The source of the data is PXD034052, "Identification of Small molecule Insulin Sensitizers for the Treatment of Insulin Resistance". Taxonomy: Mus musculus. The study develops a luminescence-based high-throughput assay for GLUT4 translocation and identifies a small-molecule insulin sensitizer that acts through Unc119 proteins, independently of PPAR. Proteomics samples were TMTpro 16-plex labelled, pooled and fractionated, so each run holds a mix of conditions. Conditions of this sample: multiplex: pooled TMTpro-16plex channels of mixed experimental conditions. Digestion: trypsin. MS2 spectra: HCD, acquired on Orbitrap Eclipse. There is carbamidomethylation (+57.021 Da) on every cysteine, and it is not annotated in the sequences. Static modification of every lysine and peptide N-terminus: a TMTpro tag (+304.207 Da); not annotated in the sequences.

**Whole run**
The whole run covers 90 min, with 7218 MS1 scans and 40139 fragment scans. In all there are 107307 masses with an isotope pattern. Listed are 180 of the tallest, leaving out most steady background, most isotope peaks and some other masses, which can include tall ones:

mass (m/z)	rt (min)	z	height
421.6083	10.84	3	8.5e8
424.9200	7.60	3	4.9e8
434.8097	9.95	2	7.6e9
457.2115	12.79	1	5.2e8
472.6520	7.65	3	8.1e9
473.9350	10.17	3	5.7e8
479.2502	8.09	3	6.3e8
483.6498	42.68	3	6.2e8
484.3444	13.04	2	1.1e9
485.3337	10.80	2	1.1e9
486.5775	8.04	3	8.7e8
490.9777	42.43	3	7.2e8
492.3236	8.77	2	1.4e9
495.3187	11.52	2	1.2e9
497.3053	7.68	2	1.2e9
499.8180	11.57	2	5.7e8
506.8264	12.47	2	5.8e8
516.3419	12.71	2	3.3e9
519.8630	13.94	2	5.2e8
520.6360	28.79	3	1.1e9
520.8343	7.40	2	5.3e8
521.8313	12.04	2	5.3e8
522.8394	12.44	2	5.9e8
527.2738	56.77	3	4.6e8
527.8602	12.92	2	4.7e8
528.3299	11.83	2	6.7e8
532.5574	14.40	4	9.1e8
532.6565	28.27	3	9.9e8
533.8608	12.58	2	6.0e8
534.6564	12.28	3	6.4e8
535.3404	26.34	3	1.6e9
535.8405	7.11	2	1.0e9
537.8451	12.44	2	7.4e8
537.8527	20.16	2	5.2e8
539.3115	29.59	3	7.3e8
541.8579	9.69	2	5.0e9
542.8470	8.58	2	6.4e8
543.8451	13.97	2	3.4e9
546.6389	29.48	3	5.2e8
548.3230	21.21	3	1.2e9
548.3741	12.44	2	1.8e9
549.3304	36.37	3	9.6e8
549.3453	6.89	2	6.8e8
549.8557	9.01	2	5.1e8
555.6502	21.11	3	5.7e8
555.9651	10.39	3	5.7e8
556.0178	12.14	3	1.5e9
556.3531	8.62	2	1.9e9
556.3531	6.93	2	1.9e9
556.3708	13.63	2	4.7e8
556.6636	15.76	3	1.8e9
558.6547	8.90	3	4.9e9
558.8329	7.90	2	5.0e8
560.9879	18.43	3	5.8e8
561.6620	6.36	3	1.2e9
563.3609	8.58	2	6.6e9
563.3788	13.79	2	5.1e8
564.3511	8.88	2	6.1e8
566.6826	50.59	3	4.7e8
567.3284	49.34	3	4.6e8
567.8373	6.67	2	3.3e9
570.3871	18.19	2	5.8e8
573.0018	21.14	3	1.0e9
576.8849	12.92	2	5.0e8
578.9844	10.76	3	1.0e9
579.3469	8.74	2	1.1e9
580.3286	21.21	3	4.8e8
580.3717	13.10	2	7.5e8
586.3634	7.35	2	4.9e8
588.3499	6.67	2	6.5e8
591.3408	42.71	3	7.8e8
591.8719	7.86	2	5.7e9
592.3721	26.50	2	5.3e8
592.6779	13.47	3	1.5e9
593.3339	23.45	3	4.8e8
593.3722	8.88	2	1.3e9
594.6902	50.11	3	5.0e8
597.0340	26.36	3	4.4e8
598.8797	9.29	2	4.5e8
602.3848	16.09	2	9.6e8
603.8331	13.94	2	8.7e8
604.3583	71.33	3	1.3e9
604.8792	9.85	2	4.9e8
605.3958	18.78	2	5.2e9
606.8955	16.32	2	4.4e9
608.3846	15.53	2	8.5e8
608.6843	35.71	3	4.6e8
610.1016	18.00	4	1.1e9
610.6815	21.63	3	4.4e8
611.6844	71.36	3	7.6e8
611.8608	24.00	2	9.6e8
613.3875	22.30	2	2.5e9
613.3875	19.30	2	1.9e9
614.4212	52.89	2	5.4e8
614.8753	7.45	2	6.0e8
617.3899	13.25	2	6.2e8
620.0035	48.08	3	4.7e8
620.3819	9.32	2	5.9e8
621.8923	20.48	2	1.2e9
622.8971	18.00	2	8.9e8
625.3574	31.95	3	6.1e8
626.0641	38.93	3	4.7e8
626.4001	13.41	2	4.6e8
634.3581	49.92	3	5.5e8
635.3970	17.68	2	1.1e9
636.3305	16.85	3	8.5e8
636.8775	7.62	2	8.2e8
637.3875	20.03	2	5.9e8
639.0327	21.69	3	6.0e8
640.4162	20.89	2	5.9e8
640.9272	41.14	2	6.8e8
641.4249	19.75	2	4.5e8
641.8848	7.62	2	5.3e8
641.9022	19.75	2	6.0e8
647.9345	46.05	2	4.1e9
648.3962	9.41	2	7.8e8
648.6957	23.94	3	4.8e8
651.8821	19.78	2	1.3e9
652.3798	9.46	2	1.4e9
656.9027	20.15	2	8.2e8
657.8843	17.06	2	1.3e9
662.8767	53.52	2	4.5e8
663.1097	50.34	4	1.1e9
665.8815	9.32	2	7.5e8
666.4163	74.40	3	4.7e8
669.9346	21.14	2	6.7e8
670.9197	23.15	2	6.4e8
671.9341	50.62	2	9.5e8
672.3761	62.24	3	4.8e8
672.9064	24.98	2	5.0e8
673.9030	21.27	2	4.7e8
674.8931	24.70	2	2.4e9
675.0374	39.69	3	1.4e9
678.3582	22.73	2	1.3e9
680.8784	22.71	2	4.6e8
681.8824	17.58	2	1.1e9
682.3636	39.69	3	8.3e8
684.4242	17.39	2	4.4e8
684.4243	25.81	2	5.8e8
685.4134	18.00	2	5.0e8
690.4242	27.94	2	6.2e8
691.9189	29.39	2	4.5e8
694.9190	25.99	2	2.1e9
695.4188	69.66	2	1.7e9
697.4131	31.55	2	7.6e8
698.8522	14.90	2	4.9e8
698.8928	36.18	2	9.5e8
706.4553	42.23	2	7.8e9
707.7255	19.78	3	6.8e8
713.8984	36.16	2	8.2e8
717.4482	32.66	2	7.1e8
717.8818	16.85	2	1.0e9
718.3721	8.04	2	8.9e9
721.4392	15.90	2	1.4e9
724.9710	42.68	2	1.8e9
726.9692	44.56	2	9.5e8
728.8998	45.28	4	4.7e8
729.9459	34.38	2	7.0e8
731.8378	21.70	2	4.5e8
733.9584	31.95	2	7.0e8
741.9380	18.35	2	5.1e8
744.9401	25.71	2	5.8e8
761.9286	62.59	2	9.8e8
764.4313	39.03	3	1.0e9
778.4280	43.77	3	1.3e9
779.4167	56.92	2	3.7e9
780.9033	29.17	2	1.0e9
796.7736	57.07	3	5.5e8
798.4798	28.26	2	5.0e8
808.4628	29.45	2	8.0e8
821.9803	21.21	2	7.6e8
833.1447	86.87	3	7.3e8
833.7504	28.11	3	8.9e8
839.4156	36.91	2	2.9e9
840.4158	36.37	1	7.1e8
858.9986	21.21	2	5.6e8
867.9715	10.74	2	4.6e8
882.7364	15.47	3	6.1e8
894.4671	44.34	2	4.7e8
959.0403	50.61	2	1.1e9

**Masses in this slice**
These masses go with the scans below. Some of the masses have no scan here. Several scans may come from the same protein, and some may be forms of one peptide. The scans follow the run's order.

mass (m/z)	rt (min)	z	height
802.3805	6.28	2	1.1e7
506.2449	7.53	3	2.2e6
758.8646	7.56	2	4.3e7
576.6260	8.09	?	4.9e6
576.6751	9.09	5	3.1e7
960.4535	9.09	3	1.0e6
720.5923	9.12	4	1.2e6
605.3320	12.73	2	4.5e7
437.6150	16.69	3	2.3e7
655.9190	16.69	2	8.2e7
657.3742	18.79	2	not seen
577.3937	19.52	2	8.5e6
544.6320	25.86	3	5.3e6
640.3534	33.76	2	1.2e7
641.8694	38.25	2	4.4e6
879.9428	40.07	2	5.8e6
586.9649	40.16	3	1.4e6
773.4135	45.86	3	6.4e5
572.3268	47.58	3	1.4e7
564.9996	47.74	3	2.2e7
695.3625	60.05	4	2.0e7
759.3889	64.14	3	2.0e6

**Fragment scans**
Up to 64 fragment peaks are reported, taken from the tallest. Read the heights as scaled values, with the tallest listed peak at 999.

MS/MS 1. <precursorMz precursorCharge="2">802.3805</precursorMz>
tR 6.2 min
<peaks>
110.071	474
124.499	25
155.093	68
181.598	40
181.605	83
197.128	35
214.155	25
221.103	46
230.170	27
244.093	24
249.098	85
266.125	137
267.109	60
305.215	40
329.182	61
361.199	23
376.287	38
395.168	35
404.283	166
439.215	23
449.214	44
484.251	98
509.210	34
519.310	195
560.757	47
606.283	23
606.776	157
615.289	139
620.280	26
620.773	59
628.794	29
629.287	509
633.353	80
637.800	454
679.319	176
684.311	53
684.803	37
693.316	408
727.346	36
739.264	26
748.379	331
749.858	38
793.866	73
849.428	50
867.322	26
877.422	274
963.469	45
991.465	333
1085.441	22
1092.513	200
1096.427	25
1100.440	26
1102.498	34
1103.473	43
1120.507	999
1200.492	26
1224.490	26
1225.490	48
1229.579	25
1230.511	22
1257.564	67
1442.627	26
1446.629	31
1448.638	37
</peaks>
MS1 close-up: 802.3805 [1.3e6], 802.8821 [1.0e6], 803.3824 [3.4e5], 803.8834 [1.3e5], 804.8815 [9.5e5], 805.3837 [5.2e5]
Interpretation: VDNDENEHQLS (99%)
Interpreted peaks: H immonium = 110.071, int EN = 244.093, int EH-H2O = 249.098, int HQ = 266.125, int EH = 267.109, cleaved tag = 305.215, y3-H2O = 329.182, a1 = 376.287, int EHQ = 395.168, b1 = 404.283, y4 = 484.251, int NEHQ = 509.210, b2 = 519.310, b8-H2O^2+ = 620.280, b8-NH3^2+ = 620.773, b8^2+ = 629.287, b3 = 633.353, b9-H2O^2+ = 684.311, b9-NH3^2+ = 684.803, b9^2+ = 693.316, b4 = 748.379, b10^2+ = 749.858, parent-NH3^2+ = 793.866, a5 = 849.428, b5 = 877.422, a6 = 963.469, b6 = 991.465, y9 = 1085.441, a7 = 1092.513, b7-H2O = 1102.498, b7-NH3 = 1103.473, b7 = 1120.507, a8 = 1229.579, b8 = 1257.564

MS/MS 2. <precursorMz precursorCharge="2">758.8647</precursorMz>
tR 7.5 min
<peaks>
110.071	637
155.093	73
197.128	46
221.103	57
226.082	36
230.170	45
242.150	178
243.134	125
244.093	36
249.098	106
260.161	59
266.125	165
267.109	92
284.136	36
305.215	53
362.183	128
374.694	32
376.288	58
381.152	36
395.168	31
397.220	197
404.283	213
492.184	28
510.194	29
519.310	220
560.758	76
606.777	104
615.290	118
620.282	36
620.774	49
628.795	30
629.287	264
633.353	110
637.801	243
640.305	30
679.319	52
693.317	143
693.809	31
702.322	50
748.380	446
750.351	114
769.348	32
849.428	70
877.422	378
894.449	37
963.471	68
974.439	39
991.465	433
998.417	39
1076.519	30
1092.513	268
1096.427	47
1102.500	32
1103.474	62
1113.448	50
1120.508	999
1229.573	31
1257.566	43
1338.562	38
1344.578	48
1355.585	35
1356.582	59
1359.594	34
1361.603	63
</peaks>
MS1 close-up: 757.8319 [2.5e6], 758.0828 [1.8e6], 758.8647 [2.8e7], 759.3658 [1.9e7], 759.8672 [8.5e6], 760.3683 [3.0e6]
Against scan 1, this peptide measures about 87.03 Da lighter. Recurring here: that scan's b3, b4, b5, b6, b7, b8, b8^2+ and b9^2+. Moved by the same mass: that scan's y4 to 397.220 (y3 here), y9 to 998.417 (y8 here).
Interpretation: VDNDENEHQL (99%)
Interpreted peaks: H immonium = 110.071, int EN-H2O = 226.082, y2-H2O = 242.150, y2-NH3 = 243.134, int EN = 244.093, int EH-H2O = 249.098, y2 = 260.161, int HQ = 266.125, int EH = 267.109, cleaved tag = 305.215, a1 = 376.288, int NEH = 381.152, int EHQ = 395.168, y3 = 397.220, b1 = 404.283, int ENEH = 510.194, b2 = 519.310, b8-H2O^2+ = 620.282, b8-NH3^2+ = 620.774, b8^2+ = 629.287, b3 = 633.353, y5 = 640.305, b9^2+ = 693.317, b4 = 748.380, parent-NH3^2+ = 750.351, y6 = 769.348, a5 = 849.428, b5 = 877.422, a6 = 963.471, b6-NH3 = 974.439, b6 = 991.465, y8 = 998.417, a7 = 1092.513, y9-NH3 = 1096.427, b7-H2O = 1102.500, b7-NH3 = 1103.474, y9 = 1113.448, b7 = 1120.508, a8 = 1229.573, b8 = 1257.566

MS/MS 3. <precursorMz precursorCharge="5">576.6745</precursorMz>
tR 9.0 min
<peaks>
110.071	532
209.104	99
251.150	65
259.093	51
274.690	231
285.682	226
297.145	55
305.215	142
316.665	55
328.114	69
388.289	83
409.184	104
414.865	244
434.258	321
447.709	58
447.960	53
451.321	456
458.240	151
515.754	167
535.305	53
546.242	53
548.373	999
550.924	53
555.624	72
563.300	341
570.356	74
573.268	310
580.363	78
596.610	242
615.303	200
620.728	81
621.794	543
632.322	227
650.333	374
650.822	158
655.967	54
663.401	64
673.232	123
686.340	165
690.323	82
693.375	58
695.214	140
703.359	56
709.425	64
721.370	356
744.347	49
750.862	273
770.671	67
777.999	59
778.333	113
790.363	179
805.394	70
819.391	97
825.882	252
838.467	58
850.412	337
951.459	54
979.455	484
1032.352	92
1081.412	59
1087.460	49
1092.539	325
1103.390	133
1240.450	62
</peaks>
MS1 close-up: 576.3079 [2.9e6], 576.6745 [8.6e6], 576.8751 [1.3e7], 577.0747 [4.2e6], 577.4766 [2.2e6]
Interpretation: EESAEELHAAEHPDDTEDPK with a sodium ion in place of a proton (+21.982 Da) (unlocalised) (90%)
Interpreted peaks: H immonium = 110.071, int HA = 209.104, int LH = 251.150, int EE = 259.093, y2^2+ = 274.690, cleaved tag = 305.215, int PDD = 328.114, int HAAE = 409.184, b1 = 434.258, y1 = 451.321, y5^2+ = 458.240, y6^2+ = 515.754, a2 = 535.305, y2 = 548.373, y12^3+ = 550.924, b2 = 563.300, y7^2+ = 573.268, y13^3+ = 596.610, b8^2+ = 615.303, y8^2+ = 621.794, b3-H2O = 632.322, b3 = 650.333, b9^2+ = 650.822, y3 = 663.401, b10^2+ = 686.340, y9^2+ = 690.323, a4 = 693.375, int PDDTE[Cation:Na]D = 695.214, b4-H2O = 703.359, b4 = 721.370, b11^2+ = 750.862, b18^3+ = 777.999, b18^3+ 13C = 778.333, y11^2+ = 790.363, b12^2+ = 819.391, y12^2+ = 825.882, b5 = 850.412, a6 = 951.459, b6 = 979.455, b7 = 1092.539

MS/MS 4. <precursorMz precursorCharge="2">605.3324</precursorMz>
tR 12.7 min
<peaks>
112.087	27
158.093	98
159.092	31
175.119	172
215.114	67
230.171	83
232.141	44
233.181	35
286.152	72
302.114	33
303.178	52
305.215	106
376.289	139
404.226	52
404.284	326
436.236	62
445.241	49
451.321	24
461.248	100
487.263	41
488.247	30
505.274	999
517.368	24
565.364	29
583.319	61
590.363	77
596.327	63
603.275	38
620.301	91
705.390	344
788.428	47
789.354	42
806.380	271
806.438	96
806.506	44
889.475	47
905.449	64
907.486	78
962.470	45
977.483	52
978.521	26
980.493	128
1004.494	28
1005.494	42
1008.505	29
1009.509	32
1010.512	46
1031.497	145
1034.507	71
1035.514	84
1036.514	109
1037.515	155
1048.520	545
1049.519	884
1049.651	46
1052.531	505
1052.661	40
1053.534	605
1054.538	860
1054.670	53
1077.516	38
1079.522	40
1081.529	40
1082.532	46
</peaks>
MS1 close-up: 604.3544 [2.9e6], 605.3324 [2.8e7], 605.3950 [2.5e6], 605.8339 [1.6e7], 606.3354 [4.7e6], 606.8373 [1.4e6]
Interpretation: VWDTTAGR (99%)
Interpreted peaks: R-NH3 immonium = 112.087, y1-NH3 = 158.093, W immonium = 159.092, y1 = 175.119, y2-NH3 = 215.114, y2 = 232.141, y3-NH3 = 286.152, y3 = 303.178, cleaved tag = 305.215, a1 = 376.289, y4 = 404.226, b1 = 404.284, y5-H2O = 487.263, y5-NH3 = 488.247, y5 = 505.274, b2 = 590.363, parent-H2O^2+ = 596.327, y6-NH3 = 603.275, y6 = 620.301, b3 = 705.390, b4-H2O = 788.428, y7-NH3 = 789.354, y7 = 806.380, b4 = 806.438, b5-H2O = 889.475, b5 = 907.486, b6 = 978.521

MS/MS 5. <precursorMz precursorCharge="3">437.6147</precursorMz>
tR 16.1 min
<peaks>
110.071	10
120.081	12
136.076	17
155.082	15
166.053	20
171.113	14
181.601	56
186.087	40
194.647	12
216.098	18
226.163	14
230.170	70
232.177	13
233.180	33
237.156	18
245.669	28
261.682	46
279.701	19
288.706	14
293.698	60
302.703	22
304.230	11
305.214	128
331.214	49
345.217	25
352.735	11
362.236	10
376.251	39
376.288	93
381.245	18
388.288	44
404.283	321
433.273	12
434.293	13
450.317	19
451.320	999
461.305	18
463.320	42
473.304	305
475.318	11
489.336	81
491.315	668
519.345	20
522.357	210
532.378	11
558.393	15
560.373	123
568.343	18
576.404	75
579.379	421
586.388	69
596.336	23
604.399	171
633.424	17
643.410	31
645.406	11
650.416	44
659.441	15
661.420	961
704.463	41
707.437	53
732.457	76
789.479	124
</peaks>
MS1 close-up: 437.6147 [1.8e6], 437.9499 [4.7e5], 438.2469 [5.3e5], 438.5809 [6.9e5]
Interpretation: VSLGAGAK (99%)
Interpreted peaks: int LG = 171.113, int GAG = 186.087, y1^2+ = 226.163, y2^2+ = 261.682, cleaved tag = 305.214, a1 = 376.288, b1 = 404.283, y1-NH3 = 434.293, y1 = 451.320, a2 = 463.320, b2-H2O = 473.304, b2 = 491.315, y2 = 522.357, a3 = 576.404, y3 = 579.379, b3-H2O = 586.388, b3 = 604.399, a4 = 633.424, b4-H2O = 643.410, y4 = 650.416, b4 = 661.420, a5 = 704.463, y5 = 707.437, b5 = 732.457, b6 = 789.479

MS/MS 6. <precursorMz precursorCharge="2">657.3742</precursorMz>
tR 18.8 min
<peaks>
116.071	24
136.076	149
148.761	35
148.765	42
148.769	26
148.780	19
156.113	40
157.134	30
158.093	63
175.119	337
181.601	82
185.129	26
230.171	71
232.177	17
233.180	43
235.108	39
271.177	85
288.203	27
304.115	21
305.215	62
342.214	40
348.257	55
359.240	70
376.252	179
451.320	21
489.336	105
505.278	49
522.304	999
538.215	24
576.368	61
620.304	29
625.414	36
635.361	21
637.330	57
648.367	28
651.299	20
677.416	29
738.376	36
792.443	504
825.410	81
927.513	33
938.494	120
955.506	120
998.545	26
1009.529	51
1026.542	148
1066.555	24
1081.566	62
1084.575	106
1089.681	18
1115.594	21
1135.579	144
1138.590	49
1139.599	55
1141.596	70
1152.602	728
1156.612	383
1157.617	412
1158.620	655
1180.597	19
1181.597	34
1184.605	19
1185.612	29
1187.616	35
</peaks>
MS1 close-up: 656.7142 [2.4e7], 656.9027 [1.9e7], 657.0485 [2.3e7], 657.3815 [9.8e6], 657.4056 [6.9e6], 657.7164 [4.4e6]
Interpretation: ALSTDYALR (99%)
Interpreted peaks: Y immonium = 136.076, int AL-CO = 157.134, y1-NH3 = 158.093, y1 = 175.119, int AL = 185.129, int YA = 235.108, y2-NH3 = 271.177, y2 = 288.203, int STD = 304.115, cleaved tag = 305.215, y3-NH3 = 342.214, a1 = 348.257, y3 = 359.240, b1 = 376.252, b2 = 489.336, y4-NH3 = 505.278, y4 = 522.304, b3 = 576.368, y5-NH3 = 620.304, y5 = 637.330, parent-H2O^2+ = 648.367, b4 = 677.416, y6 = 738.376, b5 = 792.443, y7 = 825.410, a6 = 927.513, y8 = 938.494, b6 = 955.506, a7 = 998.545, b7 = 1026.542

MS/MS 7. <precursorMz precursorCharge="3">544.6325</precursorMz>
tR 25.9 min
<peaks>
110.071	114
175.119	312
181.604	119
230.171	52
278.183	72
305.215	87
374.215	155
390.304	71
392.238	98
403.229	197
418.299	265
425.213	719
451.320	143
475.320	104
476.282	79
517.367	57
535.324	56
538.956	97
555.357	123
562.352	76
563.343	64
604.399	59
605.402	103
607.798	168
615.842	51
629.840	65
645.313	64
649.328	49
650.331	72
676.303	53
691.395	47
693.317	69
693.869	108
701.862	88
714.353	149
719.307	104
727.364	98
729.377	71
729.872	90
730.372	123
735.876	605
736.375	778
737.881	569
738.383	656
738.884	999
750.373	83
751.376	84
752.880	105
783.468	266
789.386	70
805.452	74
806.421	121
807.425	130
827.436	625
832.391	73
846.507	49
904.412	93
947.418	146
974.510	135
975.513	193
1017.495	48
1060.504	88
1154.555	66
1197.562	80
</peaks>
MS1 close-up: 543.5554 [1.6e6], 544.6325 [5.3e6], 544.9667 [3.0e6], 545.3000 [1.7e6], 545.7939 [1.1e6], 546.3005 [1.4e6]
Interpretation: IHIDLPNEQAR plus a sodium ion in place of a proton (+21.982 Da), site not determined (90%)
Interpreted peaks: H immonium = 110.071, y1 = 175.119, b2^2+ = 278.183, cleaved tag = 305.215, y3 = 374.215, a1 = 390.304, b4^2+ = 392.238, b1 = 418.299, y7^2+ = 425.213, parent-NH3^3+ = 538.956, b2 = 555.357, y10^2+ = 607.798, b8^2+ = 629.840, b9^2+ = 693.869, y6-NH3 = 719.307, b4 = 783.468, y7-NH3 = 832.391, y8-NH3 = 947.418, y9-NH3 = 1060.504, y10-NH3 = 1197.562

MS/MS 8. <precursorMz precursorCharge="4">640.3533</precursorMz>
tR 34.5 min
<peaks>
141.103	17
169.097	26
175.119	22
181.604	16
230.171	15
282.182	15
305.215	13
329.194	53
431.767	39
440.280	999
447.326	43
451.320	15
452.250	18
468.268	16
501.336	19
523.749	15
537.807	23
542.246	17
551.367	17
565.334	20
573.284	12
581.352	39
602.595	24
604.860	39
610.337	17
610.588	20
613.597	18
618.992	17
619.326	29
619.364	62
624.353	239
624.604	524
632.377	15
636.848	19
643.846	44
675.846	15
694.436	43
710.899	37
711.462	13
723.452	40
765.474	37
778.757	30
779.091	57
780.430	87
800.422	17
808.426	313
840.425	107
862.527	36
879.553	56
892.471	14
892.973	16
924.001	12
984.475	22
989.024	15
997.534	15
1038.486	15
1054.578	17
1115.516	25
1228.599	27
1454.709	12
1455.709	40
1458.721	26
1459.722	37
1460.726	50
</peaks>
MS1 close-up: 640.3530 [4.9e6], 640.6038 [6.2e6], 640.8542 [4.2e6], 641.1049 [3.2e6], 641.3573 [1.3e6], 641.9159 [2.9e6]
Interpretation: M[Oxidation]IMATNRPDTLDPALLRPGR (90%)
Interpreted peaks: int PA-CO = 141.103, int PA = 169.097, y1 = 175.119, int PAL = 282.182, cleaved tag = 305.215, y3 = 329.194, y8-NH3^2+ = 431.767, y8^2+ = 440.280, b1 = 452.250, y4-NH3 = 468.268, b2-CH4SO = 501.336, int PDTLD = 542.246, int PALLR = 551.367, b2 = 565.334, y5-NH3 = 581.352, y11^2+ = 604.860, parent-CH4SO^4+ = 624.353, parent-CH4SO^4+ 13C = 624.604, b3-CH4SO = 632.377, b9^2+ = 675.846, y6-NH3 = 694.436, y13^2+ = 710.899, y6 = 711.462, y7-NH3 = 765.474, y14-NH3^2+ = 780.430, b12^2+ = 840.425, y8-NH3 = 862.527, y8 = 879.553, y18-NH3^2+ = 989.024, y18^2+ = 997.534

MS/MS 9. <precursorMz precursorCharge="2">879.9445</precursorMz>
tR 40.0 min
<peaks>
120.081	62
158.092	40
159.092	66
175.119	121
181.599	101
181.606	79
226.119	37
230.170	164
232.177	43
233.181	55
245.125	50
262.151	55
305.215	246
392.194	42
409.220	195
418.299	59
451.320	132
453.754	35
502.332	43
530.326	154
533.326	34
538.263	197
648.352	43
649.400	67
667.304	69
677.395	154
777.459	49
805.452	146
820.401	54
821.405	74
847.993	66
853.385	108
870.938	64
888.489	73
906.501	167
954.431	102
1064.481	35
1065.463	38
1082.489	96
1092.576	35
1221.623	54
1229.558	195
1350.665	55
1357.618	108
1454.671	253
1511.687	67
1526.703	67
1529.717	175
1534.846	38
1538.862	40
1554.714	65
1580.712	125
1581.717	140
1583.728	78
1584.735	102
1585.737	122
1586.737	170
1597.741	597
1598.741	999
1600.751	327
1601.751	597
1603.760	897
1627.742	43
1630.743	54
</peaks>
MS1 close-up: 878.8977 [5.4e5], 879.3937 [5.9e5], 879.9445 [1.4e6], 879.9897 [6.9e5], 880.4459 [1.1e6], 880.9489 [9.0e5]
Interpretation: PQFQTWEEFSR (99%)
Interpreted peaks: F immonium = 120.081, y1-NH3 = 158.092, W immonium = 159.092, y1 = 175.119, y2-NH3 = 245.125, y2 = 262.151, cleaved tag = 305.215, y3-NH3 = 392.194, y3 = 409.220, a2 = 502.332, b2 = 530.326, y4 = 538.263, a3 = 649.400, y5 = 667.304, b3 = 677.395, a4 = 777.459, b4 = 805.452, y6 = 853.385, parent-H2O^2+ = 870.938, b5-H2O = 888.489, b5 = 906.501, y7 = 954.431, y8-H2O = 1064.481, y8-NH3 = 1065.463, y8 = 1082.489, b6 = 1092.576, b7 = 1221.623, y9 = 1229.558, b8 = 1350.665, y10 = 1357.618

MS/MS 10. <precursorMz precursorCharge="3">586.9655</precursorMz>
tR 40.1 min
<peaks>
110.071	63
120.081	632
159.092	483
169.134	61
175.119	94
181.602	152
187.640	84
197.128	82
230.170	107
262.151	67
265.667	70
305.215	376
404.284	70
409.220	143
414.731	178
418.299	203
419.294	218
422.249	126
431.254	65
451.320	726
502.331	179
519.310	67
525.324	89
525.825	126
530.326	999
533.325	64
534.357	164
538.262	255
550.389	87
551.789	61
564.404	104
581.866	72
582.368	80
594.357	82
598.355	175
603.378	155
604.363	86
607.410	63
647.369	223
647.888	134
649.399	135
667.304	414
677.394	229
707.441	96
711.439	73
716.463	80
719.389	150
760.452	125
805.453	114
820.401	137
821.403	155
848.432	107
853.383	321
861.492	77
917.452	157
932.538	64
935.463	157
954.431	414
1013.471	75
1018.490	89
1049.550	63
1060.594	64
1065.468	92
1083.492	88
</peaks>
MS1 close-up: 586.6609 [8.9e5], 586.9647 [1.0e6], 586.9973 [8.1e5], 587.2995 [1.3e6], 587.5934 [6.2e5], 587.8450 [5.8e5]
The same neutral mass as scan 9, at another charge and at about the same time. Recurring here: scan 9's b4, y1, y2, y3, y4, y5, y6 and y7.
Interpretation: PQFQTWEEFSR (99%)
Interpreted peaks: F immonium = 120.081, W immonium = 159.092, y1 = 175.119, y2 = 262.151, cleaved tag = 305.215, y3 = 409.220, a2 = 502.331, b2 = 530.326, y4 = 538.262, a3 = 649.399, y5 = 667.304, b3 = 677.394, b4 = 805.453, y6 = 853.383, y7 = 954.431, y8-NH3 = 1065.468

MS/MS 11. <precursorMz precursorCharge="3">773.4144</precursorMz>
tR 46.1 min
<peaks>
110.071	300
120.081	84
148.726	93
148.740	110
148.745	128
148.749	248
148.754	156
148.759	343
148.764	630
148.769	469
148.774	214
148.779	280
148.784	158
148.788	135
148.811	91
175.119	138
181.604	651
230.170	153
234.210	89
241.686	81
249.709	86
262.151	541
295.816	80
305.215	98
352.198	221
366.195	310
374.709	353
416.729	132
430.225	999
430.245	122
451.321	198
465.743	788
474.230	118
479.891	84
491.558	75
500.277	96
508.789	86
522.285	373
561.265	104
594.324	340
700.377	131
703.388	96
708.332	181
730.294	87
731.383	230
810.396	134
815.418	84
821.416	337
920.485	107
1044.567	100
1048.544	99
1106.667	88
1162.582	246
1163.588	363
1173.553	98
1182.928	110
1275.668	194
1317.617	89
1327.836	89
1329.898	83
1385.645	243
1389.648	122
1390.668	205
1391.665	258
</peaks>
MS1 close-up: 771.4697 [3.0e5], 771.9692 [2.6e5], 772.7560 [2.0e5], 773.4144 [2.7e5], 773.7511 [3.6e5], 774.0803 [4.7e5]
Interpretation: MTGHQALINQVLFSPDSR (99%)
Interpreted peaks: H immonium = 110.071, F immonium = 120.081, y1 = 175.119, y2 = 262.151, cleaved tag = 305.215, b4^2+ = 366.195, b5^2+ = 430.225, b6^2+ = 465.743, y4 = 474.230, b7^2+ = 522.285, y5 = 561.265, b3 = 594.324, a4 = 703.388, y6 = 708.332, b4 = 731.383, y7 = 821.416, y8 = 920.485, y9 = 1048.544, y10 = 1162.582, y11 = 1275.668

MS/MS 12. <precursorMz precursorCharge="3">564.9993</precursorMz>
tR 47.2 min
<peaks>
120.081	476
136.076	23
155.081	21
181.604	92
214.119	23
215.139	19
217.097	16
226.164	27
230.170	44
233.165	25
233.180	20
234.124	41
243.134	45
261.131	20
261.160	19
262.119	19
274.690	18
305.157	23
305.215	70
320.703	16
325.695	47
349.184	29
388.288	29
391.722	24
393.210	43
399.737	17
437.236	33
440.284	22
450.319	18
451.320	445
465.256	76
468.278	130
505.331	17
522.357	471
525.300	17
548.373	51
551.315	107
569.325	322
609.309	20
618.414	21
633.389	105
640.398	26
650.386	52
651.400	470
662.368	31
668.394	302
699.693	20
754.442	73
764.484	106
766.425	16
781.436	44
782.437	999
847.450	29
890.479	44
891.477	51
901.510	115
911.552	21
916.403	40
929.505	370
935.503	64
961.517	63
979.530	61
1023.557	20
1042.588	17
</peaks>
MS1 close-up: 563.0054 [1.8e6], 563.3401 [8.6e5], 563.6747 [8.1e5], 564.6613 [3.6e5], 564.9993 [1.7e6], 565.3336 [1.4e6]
Interpretation: YTVNFLEAK (99%)
Interpreted peaks: F immonium = 120.081, Y immonium = 136.076, int VN = 214.119, int LE-CO = 215.139, y1^2+ = 226.164, int FL-CO = 233.165, int NF-CO = 234.124, int LE = 243.134, int FL = 261.160, int NF = 262.119, cleaved tag = 305.215, a1 = 440.284, y1 = 451.320, b1 = 468.278, y2-NH3 = 505.331, y2 = 522.357, b2-H2O = 551.315, b2 = 569.325, y3-H2O = 633.389, a3 = 640.398, b3-H2O = 650.386, y3 = 651.400, b3 = 668.394, a4 = 754.442, y4 = 764.484, b4 = 782.437, a5 = 901.510, y5 = 911.552, b5 = 929.505, b6 = 1042.588

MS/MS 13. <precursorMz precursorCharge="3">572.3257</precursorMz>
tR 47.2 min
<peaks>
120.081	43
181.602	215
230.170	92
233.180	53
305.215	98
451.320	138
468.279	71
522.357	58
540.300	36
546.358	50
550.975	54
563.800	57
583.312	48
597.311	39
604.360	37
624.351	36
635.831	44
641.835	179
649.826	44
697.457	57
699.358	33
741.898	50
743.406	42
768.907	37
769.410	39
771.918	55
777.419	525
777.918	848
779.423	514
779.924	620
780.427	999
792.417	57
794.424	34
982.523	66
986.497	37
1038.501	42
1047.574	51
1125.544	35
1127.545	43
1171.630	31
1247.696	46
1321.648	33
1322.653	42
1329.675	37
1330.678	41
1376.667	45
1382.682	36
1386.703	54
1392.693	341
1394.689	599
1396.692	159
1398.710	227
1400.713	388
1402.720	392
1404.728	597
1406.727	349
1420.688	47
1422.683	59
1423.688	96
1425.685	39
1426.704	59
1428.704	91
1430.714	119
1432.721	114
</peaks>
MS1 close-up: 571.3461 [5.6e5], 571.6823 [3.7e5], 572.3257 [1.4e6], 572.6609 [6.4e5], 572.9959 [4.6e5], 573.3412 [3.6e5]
Interpretation: unassigned

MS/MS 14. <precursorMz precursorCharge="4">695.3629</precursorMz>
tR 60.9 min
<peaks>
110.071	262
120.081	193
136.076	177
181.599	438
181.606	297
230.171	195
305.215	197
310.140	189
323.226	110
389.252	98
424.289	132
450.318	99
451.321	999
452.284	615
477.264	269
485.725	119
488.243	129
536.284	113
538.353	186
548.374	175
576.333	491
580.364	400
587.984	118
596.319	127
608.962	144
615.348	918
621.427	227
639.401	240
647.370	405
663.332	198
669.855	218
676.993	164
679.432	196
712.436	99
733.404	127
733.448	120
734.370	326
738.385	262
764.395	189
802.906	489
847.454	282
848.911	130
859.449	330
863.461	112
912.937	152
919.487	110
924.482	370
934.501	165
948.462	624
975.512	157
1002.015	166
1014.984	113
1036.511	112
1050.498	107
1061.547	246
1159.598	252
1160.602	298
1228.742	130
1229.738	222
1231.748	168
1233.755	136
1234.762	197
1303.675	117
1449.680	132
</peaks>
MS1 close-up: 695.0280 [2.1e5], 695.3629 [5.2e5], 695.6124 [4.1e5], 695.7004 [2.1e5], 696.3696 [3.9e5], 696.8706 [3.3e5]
Interpretation: unidentified

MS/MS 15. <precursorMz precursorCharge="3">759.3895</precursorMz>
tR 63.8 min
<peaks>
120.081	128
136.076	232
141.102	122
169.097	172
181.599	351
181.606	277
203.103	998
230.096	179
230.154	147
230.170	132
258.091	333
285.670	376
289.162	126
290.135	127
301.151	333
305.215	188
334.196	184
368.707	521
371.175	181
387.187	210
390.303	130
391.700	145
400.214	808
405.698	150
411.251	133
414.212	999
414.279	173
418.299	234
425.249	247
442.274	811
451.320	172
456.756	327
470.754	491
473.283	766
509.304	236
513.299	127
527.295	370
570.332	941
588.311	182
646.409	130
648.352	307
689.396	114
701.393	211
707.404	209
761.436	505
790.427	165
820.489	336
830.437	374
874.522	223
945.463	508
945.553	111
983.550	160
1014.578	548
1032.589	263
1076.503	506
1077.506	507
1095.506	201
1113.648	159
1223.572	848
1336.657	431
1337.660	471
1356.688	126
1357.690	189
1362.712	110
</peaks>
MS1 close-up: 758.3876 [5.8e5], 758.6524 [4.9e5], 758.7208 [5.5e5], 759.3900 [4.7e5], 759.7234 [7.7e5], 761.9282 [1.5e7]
Interpretation: HQPCIIFMDEIDAIGGR (99%)
Interpreted peaks: F immonium = 120.081, int PC-CO = 230.096, int PC = 258.091, b2^2+ = 285.670, y3 = 289.162, cleaved tag = 305.215, b3^2+ = 334.196, int PCI = 371.175, b4-NH3^2+ = 405.698, b4^2+ = 414.212, a1 = 414.279, b1 = 442.274, b5^2+ = 470.754, y5 = 473.283, b6^2+ = 527.295, b2 = 570.332, y6 = 588.311, y7 = 701.393, y8 = 830.437, y9 = 945.463, y10 = 1076.503, y10 13C = 1077.506, y11 = 1223.572, y12 = 1336.657, y12 13C = 1337.660

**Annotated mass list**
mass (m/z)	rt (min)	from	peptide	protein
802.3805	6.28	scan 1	VDNDENEHQLS	Npm1
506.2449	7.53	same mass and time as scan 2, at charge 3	VDNDENEHQL	Npm1
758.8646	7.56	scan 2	VDNDENEHQL	Npm1
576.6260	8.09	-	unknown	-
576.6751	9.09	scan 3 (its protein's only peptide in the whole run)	EESAEELHAAEHPDDTEDPK + a sodium ion in place of a proton (+21.982 Da) (site open)	Smap (rests on one peptide)
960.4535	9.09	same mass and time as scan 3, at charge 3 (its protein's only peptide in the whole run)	EESAEELHAAEHPDDTEDPK + a sodium ion in place of a proton (+21.982 Da) (site open)	Smap (rests on one peptide)
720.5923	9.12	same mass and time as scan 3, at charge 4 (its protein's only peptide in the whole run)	EESAEELHAAEHPDDTEDPK, carrying a sodium ion in place of a proton (+21.982 Da) at an undetermined site	Smap (rests on one peptide)
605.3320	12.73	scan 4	VWDTTAGR	Nle1
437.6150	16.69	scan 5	VSLGAGAK	Npm1
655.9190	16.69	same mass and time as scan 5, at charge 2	VSLGAGAK	Npm1
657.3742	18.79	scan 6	ALSTDYALR	Nle1
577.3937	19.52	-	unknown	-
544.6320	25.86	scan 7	IHIDLPNEQAR with a sodium ion in place of a proton (+21.982 Da) (unlocalised)	Psmc6
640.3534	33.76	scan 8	M[Oxidation]IMATNRPDTLDPALLRPGR	Psmc6
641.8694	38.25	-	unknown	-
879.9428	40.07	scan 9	PQFQTWEEFSR	Srp9
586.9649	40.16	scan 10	PQFQTWEEFSR	Srp9
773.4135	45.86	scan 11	MTGHQALINQVLFSPDSR	Nle1
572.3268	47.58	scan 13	unknown	-
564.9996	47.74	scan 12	YTVNFLEAK	Carm1
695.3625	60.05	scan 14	unknown	-
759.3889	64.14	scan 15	HQPCIIFMDEIDAIGGR	Psmc6

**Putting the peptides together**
- Scans 1, 2 and 5: 3 peptides of Nucleophosmin (Npm1, Q61937). These scans cover residues 33-43 and 47-54 of its 292 residues.
- Scans 4, 6 and 11: 3 peptides of Notchless protein homolog 1 (Nle1, Q8VEJ4). These scans cover residues 230-237, 294-302 and 368-385 of its 485 residues.
- Scans 7, 8 and 15: 3 peptides of 26S proteasome regulatory subunit 10B (Psmc6, P62334). These scans cover residues 225-241, 275-294 and 299-309 of its 389 residues.